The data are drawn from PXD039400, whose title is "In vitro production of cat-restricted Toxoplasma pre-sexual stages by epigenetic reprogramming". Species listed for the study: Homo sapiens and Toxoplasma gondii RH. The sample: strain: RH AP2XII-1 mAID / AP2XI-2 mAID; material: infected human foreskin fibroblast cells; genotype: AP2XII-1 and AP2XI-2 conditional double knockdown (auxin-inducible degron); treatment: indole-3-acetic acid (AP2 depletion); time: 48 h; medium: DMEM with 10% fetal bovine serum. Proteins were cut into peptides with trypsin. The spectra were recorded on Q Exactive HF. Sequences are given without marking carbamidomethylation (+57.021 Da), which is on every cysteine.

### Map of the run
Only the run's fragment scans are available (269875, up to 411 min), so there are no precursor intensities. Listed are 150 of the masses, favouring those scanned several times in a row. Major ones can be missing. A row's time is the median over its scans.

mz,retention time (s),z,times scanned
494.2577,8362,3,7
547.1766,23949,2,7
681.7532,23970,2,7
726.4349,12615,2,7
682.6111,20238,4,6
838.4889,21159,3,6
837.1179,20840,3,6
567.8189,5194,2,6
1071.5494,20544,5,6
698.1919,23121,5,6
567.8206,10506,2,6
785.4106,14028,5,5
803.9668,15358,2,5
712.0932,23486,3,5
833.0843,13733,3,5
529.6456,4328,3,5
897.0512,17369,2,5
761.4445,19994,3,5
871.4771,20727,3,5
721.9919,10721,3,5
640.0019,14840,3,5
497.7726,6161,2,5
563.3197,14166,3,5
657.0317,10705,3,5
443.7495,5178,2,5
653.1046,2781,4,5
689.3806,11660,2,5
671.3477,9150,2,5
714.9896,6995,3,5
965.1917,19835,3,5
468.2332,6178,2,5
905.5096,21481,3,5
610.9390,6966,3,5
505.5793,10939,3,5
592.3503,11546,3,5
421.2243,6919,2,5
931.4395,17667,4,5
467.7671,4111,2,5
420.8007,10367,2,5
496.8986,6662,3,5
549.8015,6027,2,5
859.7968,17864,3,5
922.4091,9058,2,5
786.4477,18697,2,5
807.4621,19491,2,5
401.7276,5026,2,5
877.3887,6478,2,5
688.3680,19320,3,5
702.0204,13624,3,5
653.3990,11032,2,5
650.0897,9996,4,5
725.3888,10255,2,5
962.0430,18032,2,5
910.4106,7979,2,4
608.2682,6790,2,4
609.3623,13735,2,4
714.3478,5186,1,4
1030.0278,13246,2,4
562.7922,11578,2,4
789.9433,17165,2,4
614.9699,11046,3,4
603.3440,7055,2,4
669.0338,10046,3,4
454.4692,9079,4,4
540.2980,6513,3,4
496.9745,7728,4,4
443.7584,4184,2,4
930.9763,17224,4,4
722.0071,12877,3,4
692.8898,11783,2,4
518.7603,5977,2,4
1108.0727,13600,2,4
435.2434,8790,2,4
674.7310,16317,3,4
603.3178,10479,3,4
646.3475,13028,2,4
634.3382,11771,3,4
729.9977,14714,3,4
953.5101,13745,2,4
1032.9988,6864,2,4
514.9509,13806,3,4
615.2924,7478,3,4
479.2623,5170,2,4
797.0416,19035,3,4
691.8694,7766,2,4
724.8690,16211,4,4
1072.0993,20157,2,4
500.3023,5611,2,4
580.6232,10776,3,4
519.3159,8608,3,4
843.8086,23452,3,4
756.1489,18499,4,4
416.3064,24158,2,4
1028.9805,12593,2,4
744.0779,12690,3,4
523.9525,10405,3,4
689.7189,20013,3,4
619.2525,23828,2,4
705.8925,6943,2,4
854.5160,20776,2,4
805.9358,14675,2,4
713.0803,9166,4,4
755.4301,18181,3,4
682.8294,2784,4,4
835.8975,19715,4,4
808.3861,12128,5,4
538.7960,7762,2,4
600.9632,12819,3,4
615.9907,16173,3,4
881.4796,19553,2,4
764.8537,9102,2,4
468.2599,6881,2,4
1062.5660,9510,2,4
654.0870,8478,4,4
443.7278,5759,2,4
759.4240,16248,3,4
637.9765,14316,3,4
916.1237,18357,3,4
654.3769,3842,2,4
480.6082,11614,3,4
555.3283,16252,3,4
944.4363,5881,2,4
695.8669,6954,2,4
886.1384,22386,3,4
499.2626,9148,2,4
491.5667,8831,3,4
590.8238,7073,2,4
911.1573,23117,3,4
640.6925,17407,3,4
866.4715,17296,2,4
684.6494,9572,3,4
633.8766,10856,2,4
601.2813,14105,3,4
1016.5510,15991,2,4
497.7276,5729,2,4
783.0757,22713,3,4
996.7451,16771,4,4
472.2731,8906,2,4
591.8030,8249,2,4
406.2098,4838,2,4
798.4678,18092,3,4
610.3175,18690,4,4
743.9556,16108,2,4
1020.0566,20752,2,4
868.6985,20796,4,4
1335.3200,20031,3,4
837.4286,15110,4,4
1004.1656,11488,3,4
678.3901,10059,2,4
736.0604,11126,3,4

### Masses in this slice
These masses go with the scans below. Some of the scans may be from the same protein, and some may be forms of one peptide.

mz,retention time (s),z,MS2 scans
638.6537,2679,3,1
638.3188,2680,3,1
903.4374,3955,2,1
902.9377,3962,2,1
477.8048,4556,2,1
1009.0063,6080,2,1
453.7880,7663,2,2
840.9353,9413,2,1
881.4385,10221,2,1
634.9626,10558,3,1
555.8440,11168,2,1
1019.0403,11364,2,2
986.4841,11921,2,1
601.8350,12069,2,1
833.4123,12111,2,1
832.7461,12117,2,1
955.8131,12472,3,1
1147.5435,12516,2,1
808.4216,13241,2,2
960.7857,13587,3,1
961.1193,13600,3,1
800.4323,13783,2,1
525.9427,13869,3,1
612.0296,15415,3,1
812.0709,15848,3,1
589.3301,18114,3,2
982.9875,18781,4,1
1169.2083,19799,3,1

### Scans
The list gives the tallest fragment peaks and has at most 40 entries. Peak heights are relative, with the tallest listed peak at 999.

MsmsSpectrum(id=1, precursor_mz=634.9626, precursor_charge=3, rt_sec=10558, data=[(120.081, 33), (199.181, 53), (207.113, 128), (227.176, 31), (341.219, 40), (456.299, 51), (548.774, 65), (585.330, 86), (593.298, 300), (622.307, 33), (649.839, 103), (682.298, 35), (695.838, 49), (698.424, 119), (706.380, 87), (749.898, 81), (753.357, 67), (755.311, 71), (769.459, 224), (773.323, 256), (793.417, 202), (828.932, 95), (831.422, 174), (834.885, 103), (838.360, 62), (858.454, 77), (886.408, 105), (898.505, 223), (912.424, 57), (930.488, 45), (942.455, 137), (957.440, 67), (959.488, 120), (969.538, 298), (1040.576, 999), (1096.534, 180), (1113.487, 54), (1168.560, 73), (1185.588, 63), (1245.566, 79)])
Ranked matches:
  SFYDFFHQGQADEALK (high)
From: Transmembrane protein (TGRH88_059310, A0A7J6JTV6, Toxoplasma gondii)
Annotated peaks: 120.081 imm(F) | 207.113 a2 | 548.774 y10++ | 622.307 y11++ | 695.838 y12++ | 753.357 y13++ | 831.422 y8 | 834.885 y14++ | 942.455 y9-NH3 | 959.488 y9 | 1096.534 y10
Looks chimeric with: LIAAEALEALPR, 2+, precursor 633.88. Ions: 227.176 b2 | 698.424 y6 | 769.459 y7 | 898.505 y8 | 969.538 y9 | 1040.576 y10

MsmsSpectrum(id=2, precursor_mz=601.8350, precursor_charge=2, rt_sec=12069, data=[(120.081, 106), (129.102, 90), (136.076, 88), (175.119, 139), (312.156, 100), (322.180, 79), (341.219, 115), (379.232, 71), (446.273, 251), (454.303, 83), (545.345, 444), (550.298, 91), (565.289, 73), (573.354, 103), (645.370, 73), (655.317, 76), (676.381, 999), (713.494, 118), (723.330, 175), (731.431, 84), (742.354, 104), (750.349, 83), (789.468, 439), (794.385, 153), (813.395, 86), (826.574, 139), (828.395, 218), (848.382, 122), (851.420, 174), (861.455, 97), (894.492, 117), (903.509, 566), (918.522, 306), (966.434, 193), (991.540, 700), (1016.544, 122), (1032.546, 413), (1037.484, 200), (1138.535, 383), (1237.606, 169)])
Ranked matches:
  GLENLMVSLAR (very high)
From: Transmembrane protein (TGRH88_059310, A0A7J6JTV6, Toxoplasma gondii)
Annotated peaks: 175.119 y1 | 446.273 y4 | 545.345 y5 | 676.381 y6 | 789.468 y7 | 903.509 y8 | 1032.546 y9

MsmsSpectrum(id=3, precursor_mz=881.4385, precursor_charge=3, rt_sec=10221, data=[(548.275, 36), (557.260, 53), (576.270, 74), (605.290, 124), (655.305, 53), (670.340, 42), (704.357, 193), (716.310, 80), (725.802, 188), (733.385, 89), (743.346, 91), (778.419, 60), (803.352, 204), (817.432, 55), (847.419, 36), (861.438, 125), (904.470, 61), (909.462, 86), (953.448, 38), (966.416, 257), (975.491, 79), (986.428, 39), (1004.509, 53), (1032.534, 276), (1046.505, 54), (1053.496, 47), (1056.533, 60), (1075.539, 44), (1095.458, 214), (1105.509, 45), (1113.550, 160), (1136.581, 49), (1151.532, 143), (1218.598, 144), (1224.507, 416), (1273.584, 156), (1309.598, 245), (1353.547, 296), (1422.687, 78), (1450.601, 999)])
Ranked matches:
  SAPTPHSSSLSAADIWGASIVGSENAK via the M+2 peak (high)
From: Ribosome biogenesis protein NOP53 (TGRH88_067560, A0A7J6K184, Toxoplasma gondii)
Annotated peaks: 548.275 y5 | 605.290 y6 | 655.305 b14++ | 704.357 y7 | 817.432 y8 | 904.470 y9 | 975.491 y10 | 1032.534 y11 | 1105.509 b12-H2O | 1218.598 y12 | 1309.598 b14 | 1422.687 b15

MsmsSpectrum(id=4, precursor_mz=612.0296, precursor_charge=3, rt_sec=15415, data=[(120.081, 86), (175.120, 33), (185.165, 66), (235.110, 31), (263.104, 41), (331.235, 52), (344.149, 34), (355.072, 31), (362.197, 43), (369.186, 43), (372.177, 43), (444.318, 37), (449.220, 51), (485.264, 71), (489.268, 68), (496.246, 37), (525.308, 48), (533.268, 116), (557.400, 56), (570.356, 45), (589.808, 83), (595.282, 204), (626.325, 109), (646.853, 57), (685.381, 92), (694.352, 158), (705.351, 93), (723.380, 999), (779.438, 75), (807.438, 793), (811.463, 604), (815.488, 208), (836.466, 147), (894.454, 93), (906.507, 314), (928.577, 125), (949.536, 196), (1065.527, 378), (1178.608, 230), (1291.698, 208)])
Ranked matches:
  VLPRDPEVLEELLLAK (high)
From: Ribosome biogenesis protein NOP53 (TGRH88_067560, A0A7J6K184, Toxoplasma gondii)
Annotated peaks: 185.165 a2 | 331.235 y3 | 369.186 internal PRD | 372.177 internal LEE | 444.318 y4 | 485.264 internal LEEL | 557.400 y5 | 595.282 internal PRDPE | 694.352 internal PRDPEV | 779.438 a7 | 807.438 b7 | 811.463 y14++ | 815.488 y7 | 906.507 b8 | 928.577 y8

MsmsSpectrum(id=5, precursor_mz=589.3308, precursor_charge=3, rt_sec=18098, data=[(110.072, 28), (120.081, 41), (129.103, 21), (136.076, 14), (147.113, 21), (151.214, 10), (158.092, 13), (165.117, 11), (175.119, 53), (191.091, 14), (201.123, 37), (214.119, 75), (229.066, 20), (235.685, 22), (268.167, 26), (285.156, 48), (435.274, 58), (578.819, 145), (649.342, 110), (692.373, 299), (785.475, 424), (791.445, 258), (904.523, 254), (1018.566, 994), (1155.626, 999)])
Ranked matches:
  VNVANIHNLVQELFR (very high)
From: Cell cycle control protein, putative (BN1205_011470, V4Z317, Toxoplasma gondii)
Annotated peaks: 110.072 imm(H) | 120.081 imm(F) | 158.092 y1-NH3 | 175.119 y1 | 214.119 b2 | 285.156 internal NVA | 435.274 y3 | 692.373 y5 | 791.445 y6 | 904.523 y7 | 1018.566 y8 | 1155.626 y9

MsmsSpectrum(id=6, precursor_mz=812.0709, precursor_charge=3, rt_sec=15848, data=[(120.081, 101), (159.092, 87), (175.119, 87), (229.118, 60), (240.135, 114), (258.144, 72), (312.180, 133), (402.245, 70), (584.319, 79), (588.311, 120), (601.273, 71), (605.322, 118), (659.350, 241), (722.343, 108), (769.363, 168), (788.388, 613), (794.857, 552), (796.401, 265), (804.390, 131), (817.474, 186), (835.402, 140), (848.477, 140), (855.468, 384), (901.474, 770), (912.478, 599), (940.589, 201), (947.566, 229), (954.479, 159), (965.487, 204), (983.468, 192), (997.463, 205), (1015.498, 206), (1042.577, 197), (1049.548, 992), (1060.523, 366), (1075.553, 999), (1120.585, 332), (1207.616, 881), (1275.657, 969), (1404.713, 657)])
Ranked matches:
  ASVALGDETWESLYGHLLTESR (high)
From: GPI ethanolamine phosphate transferase 3 (BN1205_065760, B9Q7M6, Toxoplasma gondii)
Annotated peaks: 159.092 imm(W) | 175.119 y1 | 240.135 b3-H2O | 258.144 b3 | 605.322 y5 | 788.388 y21+++ | 855.468 y7 | 912.478 y8 | 1075.553 y9 | 1275.657 y11 | 1404.713 y12

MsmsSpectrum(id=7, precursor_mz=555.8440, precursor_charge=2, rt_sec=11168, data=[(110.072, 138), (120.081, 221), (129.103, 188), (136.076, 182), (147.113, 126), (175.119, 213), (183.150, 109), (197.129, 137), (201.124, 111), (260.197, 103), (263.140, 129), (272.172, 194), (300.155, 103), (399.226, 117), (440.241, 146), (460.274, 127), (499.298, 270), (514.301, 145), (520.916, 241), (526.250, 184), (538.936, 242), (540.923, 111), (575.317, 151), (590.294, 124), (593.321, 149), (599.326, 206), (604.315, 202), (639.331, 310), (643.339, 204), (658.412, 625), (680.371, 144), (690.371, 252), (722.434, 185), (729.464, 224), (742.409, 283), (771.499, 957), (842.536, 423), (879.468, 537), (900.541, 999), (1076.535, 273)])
Ranked matches:
  LPEIGELVLK (very high)
From: Cell cycle control protein, putative (BN1205_011470, V4Z317, Toxoplasma gondii)
Annotated peaks: 129.103 y1-H2O | 147.113 y1 | 183.150 a2 | 260.197 y2 | 300.155 internal EIG | 399.226 internal GELV | 499.298 y9++ | 526.250 internal PEIGE | 639.331 b6 | 658.412 y6 | 771.499 y7 | 900.541 y8

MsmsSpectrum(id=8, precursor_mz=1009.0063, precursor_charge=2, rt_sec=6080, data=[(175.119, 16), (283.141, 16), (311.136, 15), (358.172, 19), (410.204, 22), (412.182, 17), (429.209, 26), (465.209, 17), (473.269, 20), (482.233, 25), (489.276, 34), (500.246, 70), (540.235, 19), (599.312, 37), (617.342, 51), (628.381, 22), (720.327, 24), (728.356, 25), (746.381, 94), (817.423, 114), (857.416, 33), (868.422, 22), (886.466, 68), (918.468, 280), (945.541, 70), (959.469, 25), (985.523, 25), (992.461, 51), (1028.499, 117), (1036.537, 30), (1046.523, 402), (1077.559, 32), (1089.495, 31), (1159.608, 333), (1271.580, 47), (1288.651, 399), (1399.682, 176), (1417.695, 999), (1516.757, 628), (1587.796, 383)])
Ranked matches:
  ATQQAVEEIQTAEQSVQR via the M+1 peak (very high)
From: Transmembrane protein (TGRH88_059310, A0A7J6JTV6, Toxoplasma gondii)
Annotated peaks: 175.119 y1 | 283.141 b3-H2O | 358.172 internal TQQ | 412.182 b4-NH3 | 429.209 b4 | 482.233 b5-H2O | 489.276 y4 | 500.246 b5 | 599.312 b6 | 617.342 y5 | 728.356 b7 | 746.381 y6 | 817.423 y7 | 857.416 b8 | 918.468 y8 | 1028.499 y9-H2O | 1046.523 y9 | 1159.608 y10 | 1288.651 y11 | 1399.682 b13 | 1417.695 y12 | 1516.757 y13 | 1587.796 y14

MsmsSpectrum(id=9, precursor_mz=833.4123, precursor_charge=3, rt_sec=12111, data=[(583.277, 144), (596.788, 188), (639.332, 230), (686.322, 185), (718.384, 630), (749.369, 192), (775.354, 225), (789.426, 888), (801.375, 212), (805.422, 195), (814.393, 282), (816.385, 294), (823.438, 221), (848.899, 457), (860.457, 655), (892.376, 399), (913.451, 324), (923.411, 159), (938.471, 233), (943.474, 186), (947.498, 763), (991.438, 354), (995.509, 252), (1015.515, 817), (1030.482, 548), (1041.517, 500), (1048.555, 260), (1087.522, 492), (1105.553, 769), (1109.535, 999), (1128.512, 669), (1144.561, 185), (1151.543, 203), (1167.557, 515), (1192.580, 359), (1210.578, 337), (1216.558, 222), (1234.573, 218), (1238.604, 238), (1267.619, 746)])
Ranked matches:
  LEAAGELFTLDTEGTSAASNLTQR via the M+3 peak (high)
From: Ribosome biogenesis protein NOP53 (TGRH88_067560, A0A7J6K184, Toxoplasma gondii)
Annotated peaks: 718.384 y6 | 789.426 y7 | 860.457 y8 | 947.498 y9 | 1048.555 y10 | 1105.553 y11

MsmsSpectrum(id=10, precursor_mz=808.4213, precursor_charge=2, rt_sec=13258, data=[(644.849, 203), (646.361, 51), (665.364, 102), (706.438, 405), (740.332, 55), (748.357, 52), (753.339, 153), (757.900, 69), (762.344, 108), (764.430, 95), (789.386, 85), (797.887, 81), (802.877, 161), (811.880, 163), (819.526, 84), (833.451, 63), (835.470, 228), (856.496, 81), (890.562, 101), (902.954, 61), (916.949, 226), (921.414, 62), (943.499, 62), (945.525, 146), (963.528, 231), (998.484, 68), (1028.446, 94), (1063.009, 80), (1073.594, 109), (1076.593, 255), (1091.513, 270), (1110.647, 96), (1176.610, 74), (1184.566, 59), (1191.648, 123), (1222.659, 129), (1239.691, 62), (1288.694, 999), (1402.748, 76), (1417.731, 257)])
Ranked matches:
  TPEPDLQAVTEFIR (very high)
From: Transmembrane protein (TGRH88_059310, A0A7J6JTV6, Toxoplasma gondii)
Annotated peaks: 644.849 y11++ | 665.364 y5 | 757.900 y13++ | 764.430 y6 | 835.470 y7 | 945.525 y8-H2O | 963.528 y8 | 1191.648 y10 | 1288.694 y11 | 1417.731 y12

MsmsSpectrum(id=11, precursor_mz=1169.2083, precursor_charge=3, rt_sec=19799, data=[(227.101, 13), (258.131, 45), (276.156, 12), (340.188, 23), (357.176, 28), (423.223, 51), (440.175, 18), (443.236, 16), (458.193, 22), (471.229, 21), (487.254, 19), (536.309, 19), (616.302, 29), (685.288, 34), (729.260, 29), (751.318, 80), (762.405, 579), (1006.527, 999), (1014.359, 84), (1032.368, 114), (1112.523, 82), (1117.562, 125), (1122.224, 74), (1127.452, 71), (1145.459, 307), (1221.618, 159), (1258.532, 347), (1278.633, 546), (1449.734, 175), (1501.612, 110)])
Ranked matches:
  SSCEHQSDTLLQDVDAAAEGLGSQPFPELFEK (high)
From: Transmembrane protein (TGRH88_059310, A0A7J6JTV6, Toxoplasma gondii)
Annotated peaks: 227.101 internal PE | 276.156 y2 | 340.188 internal PEL | 357.176 internal LQD | 423.223 y3 | 487.254 internal FPEL | 536.309 y4 | 616.302 internal PELFE | 685.288 b12-NH3++ | 729.260 b6 | 751.318 b13++ | 762.405 y6 | 1006.527 y8 | 1014.359 b9-H2O | 1032.368 b9 | 1117.562 y9-NH3 | 1127.452 b10-H2O | 1145.459 b10 | 1221.618 y10 | 1258.532 b11 | 1278.633 y11 | 1501.612 b13

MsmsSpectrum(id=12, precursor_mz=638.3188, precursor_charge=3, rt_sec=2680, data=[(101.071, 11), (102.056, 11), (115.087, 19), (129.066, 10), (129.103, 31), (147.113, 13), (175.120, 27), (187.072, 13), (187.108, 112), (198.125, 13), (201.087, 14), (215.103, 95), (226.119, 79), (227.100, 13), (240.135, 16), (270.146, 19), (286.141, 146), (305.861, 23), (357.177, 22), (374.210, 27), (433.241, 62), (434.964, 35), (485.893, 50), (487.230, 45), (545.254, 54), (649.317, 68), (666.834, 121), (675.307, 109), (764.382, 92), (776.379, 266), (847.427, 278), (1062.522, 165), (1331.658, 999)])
Ranked matches:
  DVAAPQPATSQASQQSAQK (very high)
From: Transmembrane protein (TGRH88_059310, A0A7J6JTV6, Toxoplasma gondii)
Annotated peaks: 101.071 imm(Q) | 129.103 y1-H2O | 147.113 y1 | 187.108 a2 | 198.125 internal PQ-CO | 215.103 b2 | 226.119 internal PQ | 240.135 internal AAP | 270.146 internal PAT | 286.141 b3 | 357.177 b4 | 433.241 y4 | 847.427 y8 | 1062.522 y10 | 1331.658 y13

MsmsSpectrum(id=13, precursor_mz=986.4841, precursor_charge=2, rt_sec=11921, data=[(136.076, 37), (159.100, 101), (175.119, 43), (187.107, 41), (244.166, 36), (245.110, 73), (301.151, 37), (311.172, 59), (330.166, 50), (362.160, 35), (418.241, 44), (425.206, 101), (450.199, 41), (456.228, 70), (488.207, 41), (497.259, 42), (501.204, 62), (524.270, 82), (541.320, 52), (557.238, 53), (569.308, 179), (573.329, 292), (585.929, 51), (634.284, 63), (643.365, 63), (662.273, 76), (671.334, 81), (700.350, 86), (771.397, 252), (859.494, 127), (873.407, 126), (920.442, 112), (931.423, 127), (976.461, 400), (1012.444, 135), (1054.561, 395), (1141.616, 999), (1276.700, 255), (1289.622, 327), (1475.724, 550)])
Ranked matches:
  SVNPVWNQQFTFVYDK (high)
From: C2 domain protein (BN1205_001960, B9PRA5, Toxoplasma gondii)
Annotated peaks: 136.076 imm(Y) | 187.107 b2 | 245.110 y2-NH3 | 301.151 b3 | 311.172 internal VNP | 425.206 y3 | 524.270 y4 | 671.334 y5 | 1289.622 y10 | 1475.724 y11

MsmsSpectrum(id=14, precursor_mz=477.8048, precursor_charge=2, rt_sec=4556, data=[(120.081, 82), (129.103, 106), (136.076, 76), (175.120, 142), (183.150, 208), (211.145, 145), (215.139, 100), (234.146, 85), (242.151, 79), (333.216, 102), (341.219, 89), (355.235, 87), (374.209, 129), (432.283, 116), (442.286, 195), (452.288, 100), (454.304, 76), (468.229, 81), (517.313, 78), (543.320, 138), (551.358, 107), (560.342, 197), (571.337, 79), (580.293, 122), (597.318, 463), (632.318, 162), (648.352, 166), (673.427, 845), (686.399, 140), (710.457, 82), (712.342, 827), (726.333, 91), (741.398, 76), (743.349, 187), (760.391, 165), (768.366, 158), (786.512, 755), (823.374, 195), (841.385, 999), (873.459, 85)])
Ranked matches:
  APLLQVVSK (very high)
From: Ribosome biogenesis protein NOP53 (TGRH88_067560, A0A7J6K184, Toxoplasma gondii)
Annotated peaks: 129.103 y1-H2O | 234.146 y2 | 333.216 y3 | 341.219 internal LQV | 355.235 internal LLQ | 432.283 y4 | 442.286 y8++ | 452.288 internal PLLQ | 454.304 internal LLQV | 543.320 y5-NH3 | 551.358 internal PLLQV | 560.342 y5 | 673.427 y6 | 786.512 y7

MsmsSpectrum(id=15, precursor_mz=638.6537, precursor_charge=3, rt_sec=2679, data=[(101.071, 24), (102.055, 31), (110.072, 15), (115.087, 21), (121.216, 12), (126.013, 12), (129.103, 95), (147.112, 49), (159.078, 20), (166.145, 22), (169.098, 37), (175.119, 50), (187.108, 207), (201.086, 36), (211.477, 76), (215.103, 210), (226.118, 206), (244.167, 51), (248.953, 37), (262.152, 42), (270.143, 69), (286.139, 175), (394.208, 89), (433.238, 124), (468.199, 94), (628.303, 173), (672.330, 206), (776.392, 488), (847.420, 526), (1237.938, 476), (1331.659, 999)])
Ranked matches:
  DVAAPQPATSQASQQSAQK via the M+1 peak (high)
From: Transmembrane protein (TGRH88_059310, A0A7J6JTV6, Toxoplasma gondii)
Annotated peaks: 101.071 imm(Q) | 129.103 y1-H2O | 147.112 y1 | 159.078 internal AS | 169.098 internal AP | 187.108 a2 | 215.103 b2 | 226.118 internal PQ | 270.143 internal PAT | 286.139 b3 | 394.208 internal APQP | 433.238 y4 | 672.330 y6-NH3 | 776.392 y7 | 847.420 y8 | 1331.659 y13

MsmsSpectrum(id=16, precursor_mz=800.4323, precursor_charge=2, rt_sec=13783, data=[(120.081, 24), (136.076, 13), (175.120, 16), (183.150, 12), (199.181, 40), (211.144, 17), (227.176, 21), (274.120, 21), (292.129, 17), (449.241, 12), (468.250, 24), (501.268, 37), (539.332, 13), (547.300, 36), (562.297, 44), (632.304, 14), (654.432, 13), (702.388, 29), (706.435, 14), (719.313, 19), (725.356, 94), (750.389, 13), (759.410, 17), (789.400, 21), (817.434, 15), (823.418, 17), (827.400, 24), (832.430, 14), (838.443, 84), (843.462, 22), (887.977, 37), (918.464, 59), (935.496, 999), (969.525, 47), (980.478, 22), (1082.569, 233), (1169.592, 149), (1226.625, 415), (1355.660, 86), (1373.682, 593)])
Ranked matches:
  LIFGSFPLYSNSVR (very high)
From: Copper transport protein (BN1205_002680, B6KHD1, Toxoplasma gondii)
Annotated peaks: 120.081 imm(F) | 136.076 imm(Y) | 175.120 y1 | 183.150 internal PL-CO | 199.181 a2 | 211.144 internal PL | 227.176 b2 | 274.120 internal FGS-H2O | 292.129 internal FGS | 468.250 y8++ | 562.297 y5 | 725.356 y6 | 838.443 y7 | 918.464 y8-NH3 | 935.496 y8 | 1082.569 y9 | 1169.592 y10 | 1226.625 y11 | 1355.660 y12-H2O | 1373.682 y12

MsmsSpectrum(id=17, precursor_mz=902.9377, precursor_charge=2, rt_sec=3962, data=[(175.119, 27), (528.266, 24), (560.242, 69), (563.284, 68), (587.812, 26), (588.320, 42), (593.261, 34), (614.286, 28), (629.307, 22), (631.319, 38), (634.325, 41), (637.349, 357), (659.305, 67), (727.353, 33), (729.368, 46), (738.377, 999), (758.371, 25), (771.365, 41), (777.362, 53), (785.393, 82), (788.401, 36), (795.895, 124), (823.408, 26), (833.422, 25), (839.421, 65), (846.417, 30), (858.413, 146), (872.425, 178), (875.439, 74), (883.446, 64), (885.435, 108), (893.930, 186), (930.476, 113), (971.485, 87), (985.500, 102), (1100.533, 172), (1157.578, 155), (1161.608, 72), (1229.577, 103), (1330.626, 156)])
Ranked matches:
  LTMQTEDISGVNEGPGR via the M+1 peak (very high)
From: GPI ethanolamine phosphate transferase 3 (BN1205_065760, B9Q7M6, Toxoplasma gondii)
Annotated peaks: 175.119 y1 | 629.307 y6 | 785.393 y8 | 872.425 y9 | 893.930 precursor-NH3++ | 985.500 y10 | 1100.533 y11 | 1229.577 y12 | 1330.626 y13

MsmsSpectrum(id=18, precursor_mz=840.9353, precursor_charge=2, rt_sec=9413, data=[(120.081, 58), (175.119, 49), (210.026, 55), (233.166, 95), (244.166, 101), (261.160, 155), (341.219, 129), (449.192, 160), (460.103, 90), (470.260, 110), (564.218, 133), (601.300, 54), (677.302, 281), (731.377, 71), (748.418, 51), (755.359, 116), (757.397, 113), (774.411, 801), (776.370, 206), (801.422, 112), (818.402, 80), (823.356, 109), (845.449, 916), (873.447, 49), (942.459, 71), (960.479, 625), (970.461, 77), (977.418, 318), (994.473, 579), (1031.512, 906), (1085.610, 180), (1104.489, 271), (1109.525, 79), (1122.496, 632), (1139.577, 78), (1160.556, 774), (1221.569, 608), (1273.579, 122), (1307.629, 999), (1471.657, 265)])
Ranked matches:
  LFIFEADAPTATTQR (very high)
From: GPI ethanolamine phosphate transferase 3 (BN1205_065760, B9Q7M6, Toxoplasma gondii)
Annotated peaks: 120.081 imm(F) | 175.119 y1 | 233.166 a2 | 261.160 b2 | 774.411 y7 | 818.402 b7-H2O | 845.449 y8 | 942.459 y9-H2O | 960.479 y9 | 1031.512 y10 | 1160.556 y11 | 1307.629 y12

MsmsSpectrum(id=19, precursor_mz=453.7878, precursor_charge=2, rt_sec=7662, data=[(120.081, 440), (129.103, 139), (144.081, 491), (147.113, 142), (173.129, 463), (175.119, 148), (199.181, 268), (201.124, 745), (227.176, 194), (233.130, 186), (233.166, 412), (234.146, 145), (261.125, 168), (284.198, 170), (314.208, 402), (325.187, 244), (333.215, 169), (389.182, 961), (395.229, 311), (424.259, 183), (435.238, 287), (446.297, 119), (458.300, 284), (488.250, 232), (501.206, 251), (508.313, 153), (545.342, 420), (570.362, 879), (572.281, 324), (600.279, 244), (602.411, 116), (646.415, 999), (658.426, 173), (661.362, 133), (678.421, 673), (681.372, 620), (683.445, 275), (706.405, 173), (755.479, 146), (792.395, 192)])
Ranked matches:
  FISLLVSK (very high)
From: Transmembrane protein (TGRH88_059310, A0A7J6JTV6, Toxoplasma gondii)
Annotated peaks: 120.081 imm(F) | 129.103 y1-H2O | 147.113 y1 | 233.166 a2 | 234.146 y2 | 333.215 y3 | 446.297 y4 | 646.415 y6

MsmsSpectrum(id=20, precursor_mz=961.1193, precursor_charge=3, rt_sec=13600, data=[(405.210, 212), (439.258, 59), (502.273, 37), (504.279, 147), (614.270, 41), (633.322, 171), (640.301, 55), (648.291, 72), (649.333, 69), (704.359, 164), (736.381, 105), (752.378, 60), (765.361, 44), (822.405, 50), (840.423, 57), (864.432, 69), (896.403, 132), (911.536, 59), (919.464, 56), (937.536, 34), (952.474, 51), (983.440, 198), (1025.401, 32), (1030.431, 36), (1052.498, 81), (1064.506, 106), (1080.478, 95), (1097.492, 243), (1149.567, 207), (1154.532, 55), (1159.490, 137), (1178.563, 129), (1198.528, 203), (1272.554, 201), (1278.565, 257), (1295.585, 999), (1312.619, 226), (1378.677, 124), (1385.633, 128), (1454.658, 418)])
Ranked matches:
  DTWTEPYHELLSLPTNSCSFAQGAR via the M+1 peak (very high)
From: Transmembrane protein (TGRH88_059310, A0A7J6JTV6, Toxoplasma gondii)
Annotated peaks: 502.273 y5 | 648.291 y12++ | 649.333 y6 | 736.381 y7 | 896.403 y8 | 983.440 y9 | 1030.431 b8 | 1097.492 y10 | 1159.490 b9 | 1198.528 y11 | 1272.554 b10 | 1278.565 y12-NH3 | 1295.585 y12 | 1385.633 b11 | 1454.658 b12-H2O

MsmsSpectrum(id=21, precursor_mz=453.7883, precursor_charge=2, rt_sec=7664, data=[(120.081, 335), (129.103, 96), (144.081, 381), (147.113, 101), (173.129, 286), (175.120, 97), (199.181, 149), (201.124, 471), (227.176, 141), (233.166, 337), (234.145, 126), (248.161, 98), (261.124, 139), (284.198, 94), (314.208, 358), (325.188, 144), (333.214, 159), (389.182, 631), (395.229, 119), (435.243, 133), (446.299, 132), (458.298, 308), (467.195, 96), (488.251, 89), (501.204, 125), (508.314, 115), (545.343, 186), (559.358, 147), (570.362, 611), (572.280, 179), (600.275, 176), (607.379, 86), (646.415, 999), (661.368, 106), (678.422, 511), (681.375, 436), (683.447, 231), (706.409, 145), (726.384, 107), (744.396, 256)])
Same precursor as scan 19 and at about the same time. The peaks in common include scan 19's y1, y2, y3, y4 and y6.
Ranked matches:
  FISLLVSK (very high)
From: Transmembrane protein (TGRH88_059310, A0A7J6JTV6, Toxoplasma gondii)
Annotated peaks: 120.081 imm(F) | 129.103 y1-H2O | 147.113 y1 | 233.166 a2 | 234.145 y2 | 314.208 internal ISL | 333.214 y3 | 446.299 y4 | 646.415 y6

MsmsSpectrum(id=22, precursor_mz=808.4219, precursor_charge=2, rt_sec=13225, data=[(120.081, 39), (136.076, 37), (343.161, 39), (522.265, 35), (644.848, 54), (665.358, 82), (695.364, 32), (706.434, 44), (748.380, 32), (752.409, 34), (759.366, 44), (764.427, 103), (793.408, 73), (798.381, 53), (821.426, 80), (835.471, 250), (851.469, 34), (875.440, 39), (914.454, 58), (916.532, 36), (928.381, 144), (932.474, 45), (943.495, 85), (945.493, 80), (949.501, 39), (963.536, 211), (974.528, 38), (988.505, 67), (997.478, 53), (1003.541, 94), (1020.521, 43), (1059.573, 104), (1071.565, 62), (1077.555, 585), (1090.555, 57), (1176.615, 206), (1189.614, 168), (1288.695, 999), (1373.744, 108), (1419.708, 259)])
The same precursor as scan 10. The peaks in common include scan 10's y5, y6, y7, y8, y11 and y11++.
Ranked matches:
  TPEPDLQAVTEFIR (high)
From: Transmembrane protein (TGRH88_059310, A0A7J6JTV6, Toxoplasma gondii)
Annotated peaks: 120.081 imm(F) | 644.848 y11++ | 665.358 y5 | 764.427 y6 | 835.471 y7 | 963.536 y8 | 1059.573 y9-NH3 | 1288.695 y11

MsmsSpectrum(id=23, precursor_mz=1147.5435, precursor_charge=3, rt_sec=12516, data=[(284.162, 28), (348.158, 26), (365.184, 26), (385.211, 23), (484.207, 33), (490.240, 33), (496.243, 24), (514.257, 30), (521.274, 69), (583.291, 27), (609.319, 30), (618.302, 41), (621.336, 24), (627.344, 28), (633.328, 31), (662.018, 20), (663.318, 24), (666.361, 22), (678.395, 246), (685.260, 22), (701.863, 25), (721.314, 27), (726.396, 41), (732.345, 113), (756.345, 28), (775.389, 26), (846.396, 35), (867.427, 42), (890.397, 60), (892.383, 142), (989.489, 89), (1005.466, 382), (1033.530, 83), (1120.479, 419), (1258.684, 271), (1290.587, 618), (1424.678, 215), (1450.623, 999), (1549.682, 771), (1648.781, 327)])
Ranked matches: unidentified

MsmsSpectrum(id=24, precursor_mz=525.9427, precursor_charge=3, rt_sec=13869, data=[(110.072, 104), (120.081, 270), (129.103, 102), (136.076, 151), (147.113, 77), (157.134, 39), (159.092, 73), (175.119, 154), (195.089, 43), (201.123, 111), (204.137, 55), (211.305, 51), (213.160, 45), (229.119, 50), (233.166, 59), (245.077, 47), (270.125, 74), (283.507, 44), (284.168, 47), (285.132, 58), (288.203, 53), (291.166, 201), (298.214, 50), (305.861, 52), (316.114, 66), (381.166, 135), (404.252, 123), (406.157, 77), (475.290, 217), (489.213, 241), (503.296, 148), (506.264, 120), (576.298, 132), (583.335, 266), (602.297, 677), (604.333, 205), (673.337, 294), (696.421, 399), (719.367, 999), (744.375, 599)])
Ranked matches:
  KGDGMLAALDEALSGK (very high)
From: Cell cycle control protein, putative (BN1205_011470, V4Z317, Toxoplasma gondii)
Annotated peaks: 129.103 y1-H2O | 147.113 y1 | 201.123 internal LS | 204.137 y2 | 229.119 internal LD | 245.077 internal DE | 291.166 y3 | 316.114 internal DEA | 404.252 y4 | 475.290 y5 | 489.213 b5 | 602.297 b6 | 604.333 y6 | 673.337 b7 | 719.367 y7 | 744.375 b8

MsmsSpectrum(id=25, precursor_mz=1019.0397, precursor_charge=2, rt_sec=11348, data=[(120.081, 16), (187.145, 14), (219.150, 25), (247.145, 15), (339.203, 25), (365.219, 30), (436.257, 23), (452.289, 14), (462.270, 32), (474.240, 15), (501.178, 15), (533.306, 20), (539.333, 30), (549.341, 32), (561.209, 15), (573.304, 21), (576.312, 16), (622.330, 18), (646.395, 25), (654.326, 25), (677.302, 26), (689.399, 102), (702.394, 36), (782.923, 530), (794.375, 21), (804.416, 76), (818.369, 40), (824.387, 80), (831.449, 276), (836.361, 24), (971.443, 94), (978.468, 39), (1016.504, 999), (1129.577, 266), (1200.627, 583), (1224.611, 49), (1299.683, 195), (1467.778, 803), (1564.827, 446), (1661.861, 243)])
Ranked matches:
  FVEPPPAVALPDDLSGGSLR (very high)
From: Ribosome biogenesis protein NOP53 (TGRH88_067560, A0A7J6K184, Toxoplasma gondii)
Annotated peaks: 120.081 imm(F) | 219.150 a2 | 247.145 b2 | 339.203 internal PAVA | 365.219 internal PPAV | 436.257 internal PPAVA | 452.289 internal PAVAL | 462.270 internal PPPAV | 533.306 internal PPPAVA | 549.341 internal PPAVAL | 576.312 y6 | 689.399 y7 | 782.923 y16++ | 804.416 y8 | 831.449 y17++ | 1016.504 y10 | 1129.577 y11 | 1200.627 y12 | 1299.683 y13 | 1467.778 y15 | 1564.827 y16 | 1661.861 y17

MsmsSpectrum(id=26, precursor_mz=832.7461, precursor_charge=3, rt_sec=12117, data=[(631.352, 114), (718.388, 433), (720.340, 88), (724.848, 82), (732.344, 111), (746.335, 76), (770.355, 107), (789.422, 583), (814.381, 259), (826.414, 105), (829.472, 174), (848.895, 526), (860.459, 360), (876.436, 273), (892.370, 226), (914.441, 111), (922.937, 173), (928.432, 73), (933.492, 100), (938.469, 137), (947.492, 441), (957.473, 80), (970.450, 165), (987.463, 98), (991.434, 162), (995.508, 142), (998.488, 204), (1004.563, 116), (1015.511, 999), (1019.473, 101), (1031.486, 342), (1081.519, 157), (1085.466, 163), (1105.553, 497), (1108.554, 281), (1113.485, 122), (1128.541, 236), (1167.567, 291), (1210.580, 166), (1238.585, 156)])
Ranked matches:
  LEAAGELFTLDTEGTSAASNLTQR via the M+1 peak (high)
From: Ribosome biogenesis protein NOP53 (TGRH88_067560, A0A7J6K184, Toxoplasma gondii)
Annotated peaks: 631.352 y5 | 718.388 y6 | 789.422 y7 | 826.414 precursor-H2O+++ | 860.459 y8 | 947.492 y9 | 1105.553 y11

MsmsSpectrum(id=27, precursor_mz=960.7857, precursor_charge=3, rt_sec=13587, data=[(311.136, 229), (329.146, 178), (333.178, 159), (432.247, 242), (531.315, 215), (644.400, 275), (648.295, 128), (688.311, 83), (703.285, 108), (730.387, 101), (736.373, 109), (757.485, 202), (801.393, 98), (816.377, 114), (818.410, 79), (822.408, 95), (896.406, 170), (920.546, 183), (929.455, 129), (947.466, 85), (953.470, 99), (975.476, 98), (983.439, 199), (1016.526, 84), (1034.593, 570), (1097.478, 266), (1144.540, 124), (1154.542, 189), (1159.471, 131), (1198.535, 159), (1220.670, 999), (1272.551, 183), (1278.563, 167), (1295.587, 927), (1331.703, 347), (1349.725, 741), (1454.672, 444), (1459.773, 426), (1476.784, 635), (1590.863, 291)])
Ranked matches:
  DTWTEPYHELLSLPTNSCSFAQGAR (high)
From: Transmembrane protein (TGRH88_059310, A0A7J6JTV6, Toxoplasma gondii)
Annotated peaks: 648.295 y12++ | 736.373 y7 | 896.406 y8 | 983.439 y9 | 1097.478 y10 | 1159.471 b9 | 1198.535 y11 | 1272.551 b10 | 1278.563 y12-NH3 | 1295.587 y12 | 1454.672 b12-H2O
Looks chimeric with: EAQLQQWNYLLVVGEK, 2+, precursor 959.51. Ions: 329.146 b3 | 333.178 y3 | 432.247 y4 | 531.315 y5 | 644.400 y6 | 757.485 y7 | 920.546 y8 | 1034.593 y9 | 1220.670 y10 | 1476.784 y12

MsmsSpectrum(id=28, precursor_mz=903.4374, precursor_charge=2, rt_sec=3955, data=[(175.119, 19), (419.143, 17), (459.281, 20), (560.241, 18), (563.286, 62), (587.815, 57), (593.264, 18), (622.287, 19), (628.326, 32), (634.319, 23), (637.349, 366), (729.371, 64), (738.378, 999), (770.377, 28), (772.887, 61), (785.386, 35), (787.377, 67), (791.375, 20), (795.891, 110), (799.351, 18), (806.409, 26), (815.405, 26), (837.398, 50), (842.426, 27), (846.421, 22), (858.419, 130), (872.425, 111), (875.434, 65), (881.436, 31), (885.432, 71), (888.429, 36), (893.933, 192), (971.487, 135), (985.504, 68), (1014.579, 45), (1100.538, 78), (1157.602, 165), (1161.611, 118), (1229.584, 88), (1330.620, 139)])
Ranked matches:
  LTMQTEDISGVNEGPGR via the M+2 peak (high)
From: GPI ethanolamine phosphate transferase 3 (BN1205_065760, B9Q7M6, Toxoplasma gondii)
Annotated peaks: 175.119 y1 | 785.386 y8 | 872.425 y9 | 893.933 precursor-NH3++ | 985.504 y10 | 1100.538 y11 | 1229.584 y12 | 1330.620 y13

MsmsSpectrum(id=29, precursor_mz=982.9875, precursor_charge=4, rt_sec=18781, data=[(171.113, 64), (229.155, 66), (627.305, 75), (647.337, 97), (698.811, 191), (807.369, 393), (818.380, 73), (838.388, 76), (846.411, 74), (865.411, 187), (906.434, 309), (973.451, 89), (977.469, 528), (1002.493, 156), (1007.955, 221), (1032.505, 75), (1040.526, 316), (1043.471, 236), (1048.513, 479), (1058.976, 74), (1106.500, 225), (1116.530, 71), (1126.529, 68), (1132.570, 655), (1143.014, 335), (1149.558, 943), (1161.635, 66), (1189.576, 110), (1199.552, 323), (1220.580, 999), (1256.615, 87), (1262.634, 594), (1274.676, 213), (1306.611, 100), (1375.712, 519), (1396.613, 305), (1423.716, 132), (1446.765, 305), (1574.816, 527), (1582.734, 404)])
Ranked matches:
  AVVPAVQTPDHGESYNPSPEAHAQALLTAAVCTLEER (high)
From: Ribosome biogenesis protein NOP53 (TGRH88_067560, A0A7J6K184, Toxoplasma gondii)
Annotated peaks: 171.113 b2 | 647.337 y5 | 807.369 y6 | 906.434 y7 | 977.469 y8 | 1040.526 y19++ | 1048.513 y9 | 1132.570 y21++ | 1149.558 y10 | 1189.576 y22++ | 1220.580 y34+++ | 1262.634 y11 | 1375.712 y12 | 1446.765 y13 | 1574.816 y14

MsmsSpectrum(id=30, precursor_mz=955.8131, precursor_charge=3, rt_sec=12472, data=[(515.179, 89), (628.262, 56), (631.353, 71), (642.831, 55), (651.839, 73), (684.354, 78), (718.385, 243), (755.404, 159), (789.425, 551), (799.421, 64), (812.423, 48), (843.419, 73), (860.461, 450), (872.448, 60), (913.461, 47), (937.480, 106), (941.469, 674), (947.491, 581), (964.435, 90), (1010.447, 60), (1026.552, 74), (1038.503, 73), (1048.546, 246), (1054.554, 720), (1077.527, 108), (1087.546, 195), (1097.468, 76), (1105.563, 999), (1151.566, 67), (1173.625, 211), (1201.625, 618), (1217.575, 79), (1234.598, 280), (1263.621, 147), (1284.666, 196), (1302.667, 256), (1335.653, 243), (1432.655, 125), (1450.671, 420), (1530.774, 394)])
Ranked matches:
  VDRLEAAGELFTLDTEGTSAASNLTQR (very high)
From: Ribosome biogenesis protein NOP53 (TGRH88_067560, A0A7J6K184, Toxoplasma gondii)
Annotated peaks: 631.353 y5 | 642.831 b12-H2O++ | 651.839 b12++ | 718.385 y6 | 755.404 b7 | 789.425 y7 | 812.423 b8 | 860.461 y8 | 941.469 b9 | 947.491 y9 | 1026.552 a10 | 1048.546 y10 | 1054.554 b10 | 1087.546 y11-H2O | 1105.563 y11 | 1173.625 a11 | 1201.625 b11 | 1217.575 y12-NH3 | 1234.598 y12 | 1284.666 b12-H2O | 1302.667 b12 | 1335.653 y13 | 1432.655 y14-H2O | 1450.671 y14 | 1530.774 b14

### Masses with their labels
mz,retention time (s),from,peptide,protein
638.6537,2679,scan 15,DVAAPQPATSQASQQSAQK via the M+1 peak,Transmembrane protein (A0A7J6JTV6)
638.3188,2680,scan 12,DVAAPQPATSQASQQSAQK,Transmembrane protein (A0A7J6JTV6)
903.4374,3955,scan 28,LTMQTEDISGVNEGPGR via the M+2 peak,GPI ethanolamine phosphate transferase 3 (B9Q7M6)
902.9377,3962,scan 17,LTMQTEDISGVNEGPGR via the M+1 peak,GPI ethanolamine phosphate transferase 3 (B9Q7M6)
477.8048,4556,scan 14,APLLQVVSK,Ribosome biogenesis protein NOP53 (A0A7J6K184)
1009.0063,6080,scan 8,ATQQAVEEIQTAEQSVQR via the M+1 peak,Transmembrane protein (A0A7J6JTV6)
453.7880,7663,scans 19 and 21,FISLLVSK,Transmembrane protein (A0A7J6JTV6)
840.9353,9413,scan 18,LFIFEADAPTATTQR,GPI ethanolamine phosphate transferase 3 (B9Q7M6)
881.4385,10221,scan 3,SAPTPHSSSLSAADIWGASIVGSENAK via the M+2 peak,Ribosome biogenesis protein NOP53 (A0A7J6K184)
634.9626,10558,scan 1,SFYDFFHQGQADEALK,Transmembrane protein (A0A7J6JTV6)
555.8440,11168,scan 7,LPEIGELVLK,"Cell cycle control protein, putative (V4Z317)"
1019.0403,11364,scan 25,FVEPPPAVALPDDLSGGSLR,Ribosome biogenesis protein NOP53 (A0A7J6K184)
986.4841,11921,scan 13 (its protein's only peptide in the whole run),SVNPVWNQQFTFVYDK,C2 domain protein (B9PRA5) (rests on one peptide)
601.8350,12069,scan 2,GLENLMVSLAR,Transmembrane protein (A0A7J6JTV6)
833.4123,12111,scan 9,LEAAGELFTLDTEGTSAASNLTQR via the M+3 peak,Ribosome biogenesis protein NOP53 (A0A7J6K184)
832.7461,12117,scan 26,LEAAGELFTLDTEGTSAASNLTQR via the M+1 peak,Ribosome biogenesis protein NOP53 (A0A7J6K184)
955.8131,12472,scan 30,VDRLEAAGELFTLDTEGTSAASNLTQR,Ribosome biogenesis protein NOP53 (A0A7J6K184)
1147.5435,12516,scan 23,unassigned,-
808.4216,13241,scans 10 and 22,TPEPDLQAVTEFIR,Transmembrane protein (A0A7J6JTV6)
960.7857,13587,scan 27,DTWTEPYHELLSLPTNSCSFAQGAR,Transmembrane protein (A0A7J6JTV6)
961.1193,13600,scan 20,DTWTEPYHELLSLPTNSCSFAQGAR via the M+1 peak,Transmembrane protein (A0A7J6JTV6)
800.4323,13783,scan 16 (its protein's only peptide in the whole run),LIFGSFPLYSNSVR,Copper transport protein (B6KHD1) (rests on one peptide)
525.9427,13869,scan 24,KGDGMLAALDEALSGK,"Cell cycle control protein, putative (V4Z317)"
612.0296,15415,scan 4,VLPRDPEVLEELLLAK,Ribosome biogenesis protein NOP53 (A0A7J6K184)
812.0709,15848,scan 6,ASVALGDETWESLYGHLLTESR,GPI ethanolamine phosphate transferase 3 (B9Q7M6)
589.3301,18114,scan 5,VNVANIHNLVQELFR,"Cell cycle control protein, putative (V4Z317)"
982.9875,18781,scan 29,AVVPAVQTPDHGESYNPSPEAHAQALLTAAVCTLEER,Ribosome biogenesis protein NOP53 (A0A7J6K184)
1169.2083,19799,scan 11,SSCEHQSDTLLQDVDAAAEGLGSQPFPELFEK,Transmembrane protein (A0A7J6JTV6)

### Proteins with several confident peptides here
- Scans 1, 2, 8, 10, 11, 12, 15, 19, 20, 21, 22 and 27: 8 peptides of Transmembrane protein (TGRH88_059310, A0A7J6JTV6, Toxoplasma gondii). These scans cover residues 55-73, 88-103, 132-163, 177-190, 195-219, 411-418, 467-477 and 612-629 of its 752 residues.
- Scans 3, 4, 9, 14, 25, 26, 29 and 30: 7 peptides of Ribosome biogenesis protein NOP53 (TGRH88_067560, A0A7J6K184, Toxoplasma gondii). These scans cover residues 31-57, 86-94, 127-153, 275-311, 326-341 and 521-540 of its 600 residues.
- Scans 5, 7 and 24: 3 peptides of Cell cycle control protein, putative (BN1205_011470, V4Z317, Toxoplasma gondii). These scans cover residues 359-374, 605-619 and 658-667 of its 1129 residues.
- Scans 6, 17, 18 and 28: 3 peptides of GPI ethanolamine phosphate transferase 3 (BN1205_065760, B9Q7M6, Toxoplasma gondii). These scans cover residues 268-282, 321-342 and 732-748 of its 1759 residues.